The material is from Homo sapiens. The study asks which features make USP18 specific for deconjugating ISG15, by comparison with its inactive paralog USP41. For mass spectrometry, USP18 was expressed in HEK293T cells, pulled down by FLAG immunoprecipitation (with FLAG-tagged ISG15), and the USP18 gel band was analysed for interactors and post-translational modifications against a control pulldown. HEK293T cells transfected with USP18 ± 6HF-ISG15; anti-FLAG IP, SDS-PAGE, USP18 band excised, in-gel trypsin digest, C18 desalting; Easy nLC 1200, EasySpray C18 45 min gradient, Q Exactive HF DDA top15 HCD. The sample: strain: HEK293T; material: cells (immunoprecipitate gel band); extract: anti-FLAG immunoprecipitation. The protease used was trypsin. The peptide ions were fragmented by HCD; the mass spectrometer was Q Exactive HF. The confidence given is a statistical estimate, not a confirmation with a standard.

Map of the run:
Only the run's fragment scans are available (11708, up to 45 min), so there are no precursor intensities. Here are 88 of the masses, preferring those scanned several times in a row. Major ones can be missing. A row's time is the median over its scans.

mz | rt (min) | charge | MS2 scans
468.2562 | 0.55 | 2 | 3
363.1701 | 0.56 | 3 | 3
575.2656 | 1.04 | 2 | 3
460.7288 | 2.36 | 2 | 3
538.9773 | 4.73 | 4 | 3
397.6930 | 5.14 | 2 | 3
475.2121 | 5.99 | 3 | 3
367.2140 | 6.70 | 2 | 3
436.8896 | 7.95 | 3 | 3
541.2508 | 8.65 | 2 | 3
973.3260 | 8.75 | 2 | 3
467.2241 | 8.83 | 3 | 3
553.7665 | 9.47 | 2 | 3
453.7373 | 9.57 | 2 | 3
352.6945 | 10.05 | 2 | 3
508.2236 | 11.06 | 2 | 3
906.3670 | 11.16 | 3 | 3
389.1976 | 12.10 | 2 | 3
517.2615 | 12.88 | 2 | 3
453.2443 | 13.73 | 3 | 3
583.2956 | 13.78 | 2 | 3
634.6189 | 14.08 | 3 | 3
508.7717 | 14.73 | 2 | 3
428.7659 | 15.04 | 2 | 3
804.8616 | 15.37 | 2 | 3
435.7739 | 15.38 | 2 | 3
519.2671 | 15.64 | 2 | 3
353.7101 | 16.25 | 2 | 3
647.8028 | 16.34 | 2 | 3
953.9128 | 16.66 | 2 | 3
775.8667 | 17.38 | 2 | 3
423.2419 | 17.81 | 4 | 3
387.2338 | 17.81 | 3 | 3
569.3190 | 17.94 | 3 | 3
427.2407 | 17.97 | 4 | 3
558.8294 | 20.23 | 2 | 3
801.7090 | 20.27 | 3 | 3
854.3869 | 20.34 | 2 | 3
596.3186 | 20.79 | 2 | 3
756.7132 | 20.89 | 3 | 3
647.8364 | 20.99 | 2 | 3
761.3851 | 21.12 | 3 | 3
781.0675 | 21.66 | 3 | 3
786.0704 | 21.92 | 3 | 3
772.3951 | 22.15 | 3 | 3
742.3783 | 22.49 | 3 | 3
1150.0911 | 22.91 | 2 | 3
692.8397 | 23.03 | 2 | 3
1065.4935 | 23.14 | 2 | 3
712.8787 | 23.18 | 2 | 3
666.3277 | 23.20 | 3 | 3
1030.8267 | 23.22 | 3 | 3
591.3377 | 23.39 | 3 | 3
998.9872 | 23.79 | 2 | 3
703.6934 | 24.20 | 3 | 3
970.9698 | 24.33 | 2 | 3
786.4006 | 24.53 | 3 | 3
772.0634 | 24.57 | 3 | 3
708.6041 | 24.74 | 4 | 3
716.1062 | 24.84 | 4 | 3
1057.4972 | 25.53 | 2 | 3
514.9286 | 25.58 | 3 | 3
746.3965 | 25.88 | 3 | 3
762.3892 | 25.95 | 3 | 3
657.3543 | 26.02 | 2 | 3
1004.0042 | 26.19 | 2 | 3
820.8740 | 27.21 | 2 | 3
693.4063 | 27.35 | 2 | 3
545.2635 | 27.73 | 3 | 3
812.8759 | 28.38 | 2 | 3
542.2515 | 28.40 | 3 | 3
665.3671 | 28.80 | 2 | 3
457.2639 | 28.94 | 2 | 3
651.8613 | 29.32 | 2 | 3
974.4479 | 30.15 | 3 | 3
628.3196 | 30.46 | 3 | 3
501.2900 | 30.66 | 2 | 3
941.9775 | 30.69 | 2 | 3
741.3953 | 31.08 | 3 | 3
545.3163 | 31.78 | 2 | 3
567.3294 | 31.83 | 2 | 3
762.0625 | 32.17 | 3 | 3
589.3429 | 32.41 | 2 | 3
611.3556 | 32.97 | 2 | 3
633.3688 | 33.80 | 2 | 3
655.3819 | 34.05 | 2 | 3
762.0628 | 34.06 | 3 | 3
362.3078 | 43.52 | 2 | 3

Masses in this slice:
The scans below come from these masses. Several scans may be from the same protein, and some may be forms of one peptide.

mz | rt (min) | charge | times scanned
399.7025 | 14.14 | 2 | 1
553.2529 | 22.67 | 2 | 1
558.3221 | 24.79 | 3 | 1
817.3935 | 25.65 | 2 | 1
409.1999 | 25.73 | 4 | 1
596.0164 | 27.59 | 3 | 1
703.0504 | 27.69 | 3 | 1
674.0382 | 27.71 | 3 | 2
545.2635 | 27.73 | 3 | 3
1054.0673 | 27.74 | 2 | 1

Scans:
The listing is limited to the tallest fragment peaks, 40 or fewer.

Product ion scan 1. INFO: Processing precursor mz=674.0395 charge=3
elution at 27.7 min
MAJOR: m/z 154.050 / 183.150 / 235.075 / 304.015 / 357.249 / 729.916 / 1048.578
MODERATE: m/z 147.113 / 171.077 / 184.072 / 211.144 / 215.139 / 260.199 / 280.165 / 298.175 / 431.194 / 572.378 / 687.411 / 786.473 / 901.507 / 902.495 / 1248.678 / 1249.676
Likeliest peptide: SM[+15.9949]LTLPLSLFDVDSKPLK
Confidence in the match: 99%
Annotation:
y(1)+: 147.11
b(2)-CH4SO+: 171.08
LP-CO internal: 183.15
LP internal: 211.14
LT internal: 215.14
b(2)+: 235.08
y(2)+: 260.20
PLS-H2O internal: 280.17
PLS internal: 298.18
y(3)+: 357.25
b(4)-H2O+: 431.19
y(5)+: 572.38
y(6)+: 687.41
y(13)++: 729.92
y(7)+: 786.47
y(8)+: 901.51
y(9)+: 1048.58
y(11)+: 1248.68
y(11)+ 13C: 1249.68

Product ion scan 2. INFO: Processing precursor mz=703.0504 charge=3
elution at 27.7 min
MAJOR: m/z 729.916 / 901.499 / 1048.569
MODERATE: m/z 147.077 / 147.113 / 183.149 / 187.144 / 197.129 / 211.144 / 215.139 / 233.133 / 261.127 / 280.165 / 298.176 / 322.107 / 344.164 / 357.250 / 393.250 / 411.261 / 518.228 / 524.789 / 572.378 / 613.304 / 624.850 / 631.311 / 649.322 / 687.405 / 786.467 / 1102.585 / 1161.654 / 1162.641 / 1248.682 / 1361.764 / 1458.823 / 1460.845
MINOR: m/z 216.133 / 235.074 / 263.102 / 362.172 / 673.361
Against scan 1, this peptide measures about 87.03 Da heavier. Shared peaks include scan 1's y(3)+, y(5)+, y(6)+, y(7)+, y(8)+, y(9)+, y(11)+ and y(13)++. Shifted by that mass: that scan's b(2)+ to 322.11 (b(3)+ here).
Likeliest peptide: SSM[+15.9949]LTLPLSLFDVDSKPLK
Confidence in the match: 99%
Annotation:
a(2)+: 147.08
y(1)+: 147.11
LP-CO internal: 183.15
LT-CO internal: 187.14
LT-H2O internal: 197.13
LP internal: 211.14
LT internal: 215.14
SK internal: 216.13
M[+15.9949]L-CO internal: 233.13
SM[+15.9949] internal: 235.07
M[+15.9949]L internal: 261.13
FD internal: 263.10
PLS-H2O internal: 280.17
PLS internal: 298.18
b(3)+: 322.11
M[+15.9949]LT-H2O internal: 344.16
y(3)+: 357.25
M[+15.9949]LT internal: 362.17
LPLS internal: 411.26
b(5)-H2O+: 518.23
y(9)++: 524.79
y(5)+: 572.38
y(11)++: 624.85
b(6)-H2O+: 631.31
b(6)+: 649.32
PLSLFD internal: 673.36
y(6)+: 687.41
y(13)++: 729.92
y(7)+: 786.47
y(8)+: 901.50
y(9)+: 1048.57
y(10)+: 1161.65
y(11)+: 1248.68
y(12)+: 1361.76
y(13)+: 1458.82

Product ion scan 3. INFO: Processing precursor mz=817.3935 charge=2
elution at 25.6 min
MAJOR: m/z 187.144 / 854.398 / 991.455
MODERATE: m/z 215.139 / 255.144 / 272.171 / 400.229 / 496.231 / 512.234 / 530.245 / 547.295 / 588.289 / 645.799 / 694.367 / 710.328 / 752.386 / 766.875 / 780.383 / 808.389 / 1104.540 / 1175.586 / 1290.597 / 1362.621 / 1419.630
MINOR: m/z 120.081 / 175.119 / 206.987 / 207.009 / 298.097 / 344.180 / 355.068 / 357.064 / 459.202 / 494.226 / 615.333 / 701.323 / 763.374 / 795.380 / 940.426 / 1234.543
Likeliest peptide: TLEDALHC[+57.0215]FFQPR
Confidence in the match: 99%
Annotation:
imm. F: 120.08
y(1)+: 175.12
a(2)+: 187.14
b(2)+: 215.14
y(2)-NH3+: 255.14
y(2)+: 272.17
HC[+57.0215] internal: 298.10
b(3)+: 344.18
y(3)+: 400.23
b(4)+: 459.20
y(7)++: 496.23
b(5)-H2O+: 512.23
b(5)+: 530.25
y(4)+: 547.30
y(9)++: 588.29
y(10)++: 645.80
y(5)+: 694.37
y(11)-H2O++: 701.32
y(11)++: 710.33
y(12)++: 766.88
b(7)+: 780.38
parent-H2O++: 808.39
y(6)+: 854.40
b(8)+: 940.43
y(7)+: 991.46
y(8)+: 1104.54
y(9)+: 1175.59
b(10)+: 1234.54
y(10)+: 1290.60
b(11)+: 1362.62
y(11)+: 1419.63

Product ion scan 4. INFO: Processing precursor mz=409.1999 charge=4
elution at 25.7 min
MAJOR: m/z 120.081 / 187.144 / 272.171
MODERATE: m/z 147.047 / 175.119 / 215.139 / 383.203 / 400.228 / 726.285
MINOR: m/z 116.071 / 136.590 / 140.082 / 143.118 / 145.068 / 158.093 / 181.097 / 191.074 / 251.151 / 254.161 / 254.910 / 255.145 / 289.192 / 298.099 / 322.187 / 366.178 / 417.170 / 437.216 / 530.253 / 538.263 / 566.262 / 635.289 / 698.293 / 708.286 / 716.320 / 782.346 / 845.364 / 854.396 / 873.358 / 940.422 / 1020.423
Same neutral mass as scan 3, at another charge and at about the same time. The peaks in common include scan 3's b(2)+, b(5)+, b(8)+, y(1)+, y(2)+, y(3)+ and y(6)+.
Likeliest peptide: TLEDALHC[+57.0215]FFQPR
Confidence in the match: 99%
Annotation:
imm. F: 120.08
y(2)++: 136.59
y(1)-NH3+: 158.09
y(1)+: 175.12
a(2)+: 187.14
b(2)+: 215.14
LH internal: 251.15
y(2)-H2O+: 254.16
y(2)-NH3+: 255.15
y(2)+: 272.17
HC[+57.0215] internal: 298.10
ALH internal: 322.19
y(3)-NH3+: 383.20
y(3)+: 400.23
DALH internal: 437.22
b(5)+: 530.25
y(6)+: 854.40
b(8)+: 940.42

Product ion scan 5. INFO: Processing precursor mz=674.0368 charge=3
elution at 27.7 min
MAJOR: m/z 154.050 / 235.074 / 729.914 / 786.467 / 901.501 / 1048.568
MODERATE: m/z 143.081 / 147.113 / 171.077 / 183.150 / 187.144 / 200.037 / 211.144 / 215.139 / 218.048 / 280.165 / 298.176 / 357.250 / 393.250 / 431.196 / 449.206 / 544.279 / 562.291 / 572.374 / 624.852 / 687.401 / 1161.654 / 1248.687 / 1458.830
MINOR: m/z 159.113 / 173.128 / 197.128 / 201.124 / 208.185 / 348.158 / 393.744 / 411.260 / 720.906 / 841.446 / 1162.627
The same precursor as scan 1 and at about the same time. Shared peaks include scan 1's y(3)+, y(5)+, y(6)+, y(7)+, y(8)+, y(9)+, y(11)+ and y(13)++.
Likeliest peptide: SM[+15.9949]LTLPLSLFDVDSKPLK
Confidence in the match: 99%
Annotation:
y(1)+: 147.11
b(2)-CH4SO+: 171.08
LS-CO internal: 173.13
LP-CO internal: 183.15
LT-CO internal: 187.14
LT-H2O internal: 197.13
LS internal: 201.12
LP internal: 211.14
LT internal: 215.14
b(2)+: 235.07
PLS-H2O internal: 280.17
PLS internal: 298.18
b(3)+: 348.16
y(3)+: 357.25
y(7)++: 393.74
LPLS internal: 411.26
b(4)-H2O+: 431.20
b(4)+: 449.21
b(5)-H2O+: 544.28
b(5)+: 562.29
y(5)+: 572.37
y(11)++: 624.85
y(6)+: 687.40
y(13)-H2O++: 720.91
y(13)++: 729.91
y(7)+: 786.47
b(8)-H2O+: 841.45
y(8)+: 901.50
y(9)+: 1048.57
y(10)+: 1161.65
y(11)+: 1248.69
y(13)+: 1458.83

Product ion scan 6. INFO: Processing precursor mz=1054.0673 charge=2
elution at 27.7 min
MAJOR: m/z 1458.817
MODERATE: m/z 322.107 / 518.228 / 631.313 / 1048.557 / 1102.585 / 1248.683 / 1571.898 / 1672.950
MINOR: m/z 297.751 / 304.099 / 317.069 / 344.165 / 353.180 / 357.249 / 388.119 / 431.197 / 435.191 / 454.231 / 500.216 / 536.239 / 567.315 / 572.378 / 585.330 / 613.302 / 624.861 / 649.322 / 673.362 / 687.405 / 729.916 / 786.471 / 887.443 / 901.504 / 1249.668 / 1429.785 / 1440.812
Same neutral mass as scan 2, in a different charge state and at about the same time. Recurring here: scan 2's y(5)+, y(6)+, y(7)+, y(8)+, y(9)+, y(11)+, y(13)+ and y(13)++.
Likeliest peptide: SSM[+15.9949]LTLPLSLFDVDSKPLK
Confidence in the match: 99%
Annotation:
b(3)-H2O+: 304.10
b(3)+: 322.11
y(3)+: 357.25
b(4)+: 435.19
b(5)-H2O+: 518.23
b(5)+: 536.24
y(5)+: 572.38
b(6)-H2O+: 631.31
b(6)+: 649.32
y(6)+: 687.41
y(13)++: 729.92
y(7)+: 786.47
y(8)+: 901.50
y(9)+: 1048.56
y(11)+: 1248.68
y(13)-H2O+: 1440.81
y(13)+: 1458.82
y(14)+: 1571.90
y(15)+: 1672.95

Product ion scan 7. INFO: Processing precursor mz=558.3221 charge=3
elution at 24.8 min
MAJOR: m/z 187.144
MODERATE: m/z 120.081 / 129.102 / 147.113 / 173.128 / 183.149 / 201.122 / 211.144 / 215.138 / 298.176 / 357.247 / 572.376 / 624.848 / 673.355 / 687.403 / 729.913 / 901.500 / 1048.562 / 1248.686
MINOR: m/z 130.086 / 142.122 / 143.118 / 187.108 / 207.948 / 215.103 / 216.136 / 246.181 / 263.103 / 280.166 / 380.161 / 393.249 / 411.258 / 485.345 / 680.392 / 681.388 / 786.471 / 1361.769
Compared with scan 5, this peptide measures about 347.14 Da lighter. The peaks in common include that scan's y(5)+, y(6)+, y(7)+, y(8)+, y(9)+, y(11)+, y(11)++ and y(13)++.
Likeliest peptide: TLPLSLFDVDSKPLK
Confidence in the match: 99%
Annotation:
imm. F: 120.08
y(1)-H2O+: 129.10
y(1)-NH3+: 130.09
y(1)+: 147.11
LS-CO internal: 173.13
LP-CO internal: 183.15
DV-CO internal: 187.11
a(2)+: 187.14
LS internal: 201.12
LP internal: 211.14
DV internal: 215.10
b(2)+: 215.14
SK internal: 216.14
FD internal: 263.10
PLS-H2O internal: 280.17
PLS internal: 298.18
y(3)+: 357.25
LPLS internal: 411.26
y(4)+: 485.35
y(5)+: 572.38
y(11)++: 624.85
PLSLFD internal: 673.36
y(12)++: 681.39
y(6)+: 687.40
y(13)++: 729.91
y(7)+: 786.47
y(8)+: 901.50
y(9)+: 1048.56
y(11)+: 1248.69
y(12)+: 1361.77

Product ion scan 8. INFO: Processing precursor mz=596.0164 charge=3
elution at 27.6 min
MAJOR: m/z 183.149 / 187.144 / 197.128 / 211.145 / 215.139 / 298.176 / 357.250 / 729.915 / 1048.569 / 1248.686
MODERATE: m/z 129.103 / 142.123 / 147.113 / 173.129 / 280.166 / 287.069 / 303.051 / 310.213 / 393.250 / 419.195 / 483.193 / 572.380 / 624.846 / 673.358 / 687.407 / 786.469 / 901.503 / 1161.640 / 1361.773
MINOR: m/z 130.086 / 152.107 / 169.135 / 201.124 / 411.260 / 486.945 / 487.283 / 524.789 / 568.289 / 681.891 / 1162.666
Relative to scan 7, this peptide measures about 113.08 Da heavier. The peaks in common include that scan's y(6)+, y(7)+, y(8)+, y(9)+, y(11)+, y(11)++, y(12)+ and y(13)++.
Likeliest peptide: LTLPLSLFDVDSKPLK
Confidence in the match: 99%
Annotation:
y(1)-H2O+: 129.10
y(1)-NH3+: 130.09
y(1)+: 147.11
LS-CO internal: 173.13
LP-CO internal: 183.15
a(2)+: 187.14
b(2)-H2O+: 197.13
LS internal: 201.12
LP internal: 211.15
b(2)+: 215.14
PLS-H2O internal: 280.17
PLS internal: 298.18
b(3)-H2O+: 310.21
y(3)+: 357.25
LPLS internal: 411.26
y(13)+++: 486.95
y(13)+++ 13C: 487.28
y(9)++: 524.79
y(5)+: 572.38
y(11)++: 624.85
PLSLFD internal: 673.36
y(6)+: 687.41
y(13)++: 729.92
y(7)+: 786.47
y(8)+: 901.50
y(9)+: 1048.57
y(10)+: 1161.64
y(11)+: 1248.69
y(12)+: 1361.77

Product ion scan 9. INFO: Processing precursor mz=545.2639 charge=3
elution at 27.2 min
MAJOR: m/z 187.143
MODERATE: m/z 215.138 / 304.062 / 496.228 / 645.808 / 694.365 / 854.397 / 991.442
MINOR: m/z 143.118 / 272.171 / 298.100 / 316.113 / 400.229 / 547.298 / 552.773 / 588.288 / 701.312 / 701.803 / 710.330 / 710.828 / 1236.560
The same neutral mass as scan 4, at another charge. Recurring here: scan 4's b(2)+, y(2)+, y(3)+ and y(6)+.
Likeliest peptide: TLEDALHC[+57.0215]FFQPR
Confidence in the match: 99%
Annotation:
a(2)+: 187.14
b(2)+: 215.14
y(2)+: 272.17
EDA-H2O internal: 298.10
EDA internal: 316.11
y(3)+: 400.23
y(7)++: 496.23
y(4)+: 547.30
y(8)++: 552.77
y(9)++: 588.29
y(10)++: 645.81
y(5)+: 694.37
y(11)-H2O++: 701.31
y(11)-NH3++: 701.80
y(11)++: 710.33
y(11)++ 13C: 710.83
y(6)+: 854.40
y(7)+: 991.44

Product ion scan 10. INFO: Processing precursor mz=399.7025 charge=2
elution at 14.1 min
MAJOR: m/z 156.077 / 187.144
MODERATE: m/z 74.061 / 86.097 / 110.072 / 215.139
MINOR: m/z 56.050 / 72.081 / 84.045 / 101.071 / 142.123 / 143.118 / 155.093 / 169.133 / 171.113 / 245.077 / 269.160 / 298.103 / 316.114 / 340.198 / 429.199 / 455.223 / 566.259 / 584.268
Compared with scan 3, the neutral mass is about 835.38 Da lighter. The peaks in common include that scan's b(2)+. Shifted by that mass: scan 3's y(7)+ to 156.08 (y(1)+ here), y(8)+ to 269.16 (y(2)+ here), y(9)+ to 340.20 (y(3)+ here), y(10)+ to 455.22 (y(4)+ here).
Likeliest peptide: TLEDALH
Confidence in the match: 99%
Annotation:
a(1)+: 74.06
imm. E-H2O: 84.05
imm. L/I: 86.10
imm. H: 110.07
y(1)+: 156.08
a(2)+: 187.14
b(2)+: 215.14
ED internal: 245.08
y(2)+: 269.16
EDA-H2O internal: 298.10
EDA internal: 316.11
y(3)+: 340.20
LEDA internal: 429.20
y(4)+: 455.22
y(5)-H2O+: 566.26
y(5)+: 584.27

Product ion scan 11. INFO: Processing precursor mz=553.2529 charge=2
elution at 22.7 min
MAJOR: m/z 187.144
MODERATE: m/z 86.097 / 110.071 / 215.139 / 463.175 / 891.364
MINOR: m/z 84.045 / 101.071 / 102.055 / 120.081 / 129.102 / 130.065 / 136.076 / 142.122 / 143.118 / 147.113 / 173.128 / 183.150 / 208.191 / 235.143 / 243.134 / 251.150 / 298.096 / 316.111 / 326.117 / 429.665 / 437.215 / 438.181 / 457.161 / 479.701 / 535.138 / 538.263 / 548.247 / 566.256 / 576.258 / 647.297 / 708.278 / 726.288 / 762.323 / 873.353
Relative to scan 10, the neutral mass is about 307.10 Da heavier. Shared peaks include that scan's b(2)+. Shifted by that mass: scan 10's y(1)+ to 463.18 (y(3)+ here), y(2)+ to 576.26 (y(4)+ here), y(3)+ to 647.30 (y(5)+ here), y(4)+ to 762.32 (y(6)+ here), y(5)+ to 891.36 (y(7)+ here).
Likeliest peptide: TLEDALHC[+57.0215]F
Confidence in the match: 99%
Annotation:
imm. E-H2O: 84.05
imm. L/I: 86.10
imm. E: 102.06
imm. H: 110.07
imm. F: 120.08
a(2)+: 187.14
b(2)+: 215.14
LE internal: 243.13
LH internal: 251.15
HC[+57.0215] internal: 298.10
EDA internal: 316.11
y(2)+: 326.12
DALH internal: 437.22
y(3)+: 463.18
y(4)+: 576.26
y(5)+: 647.30
y(6)+: 762.32
y(7)-H2O+: 873.35
y(7)+: 891.36

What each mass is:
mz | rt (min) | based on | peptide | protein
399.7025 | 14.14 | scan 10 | TLEDALH | USP18
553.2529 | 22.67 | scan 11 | TLEDALHC[+57.0215]F | USP18
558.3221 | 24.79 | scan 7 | TLPLSLFDVDSKPLK | USP18
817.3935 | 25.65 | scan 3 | TLEDALHC[+57.0215]FFQPR | USP18
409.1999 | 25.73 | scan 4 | TLEDALHC[+57.0215]FFQPR | USP18
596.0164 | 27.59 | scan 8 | LTLPLSLFDVDSKPLK | USP18
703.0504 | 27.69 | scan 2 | SSM[+15.9949]LTLPLSLFDVDSKPLK | USP18
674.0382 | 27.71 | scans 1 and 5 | SM[+15.9949]LTLPLSLFDVDSKPLK | USP18
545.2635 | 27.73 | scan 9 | TLEDALHC[+57.0215]FFQPR | USP18
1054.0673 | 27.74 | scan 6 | SSM[+15.9949]LTLPLSLFDVDSKPLK | USP18

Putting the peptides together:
- Scans 1, 2, 3, 4, 5, 6, 7, 8, 9, 10 and 11: 7 peptides of Ubl carboxyl-terminal hydrolase 18 (USP18, Q9UMW8). These scans cover residues 189-220 of its 372 residues.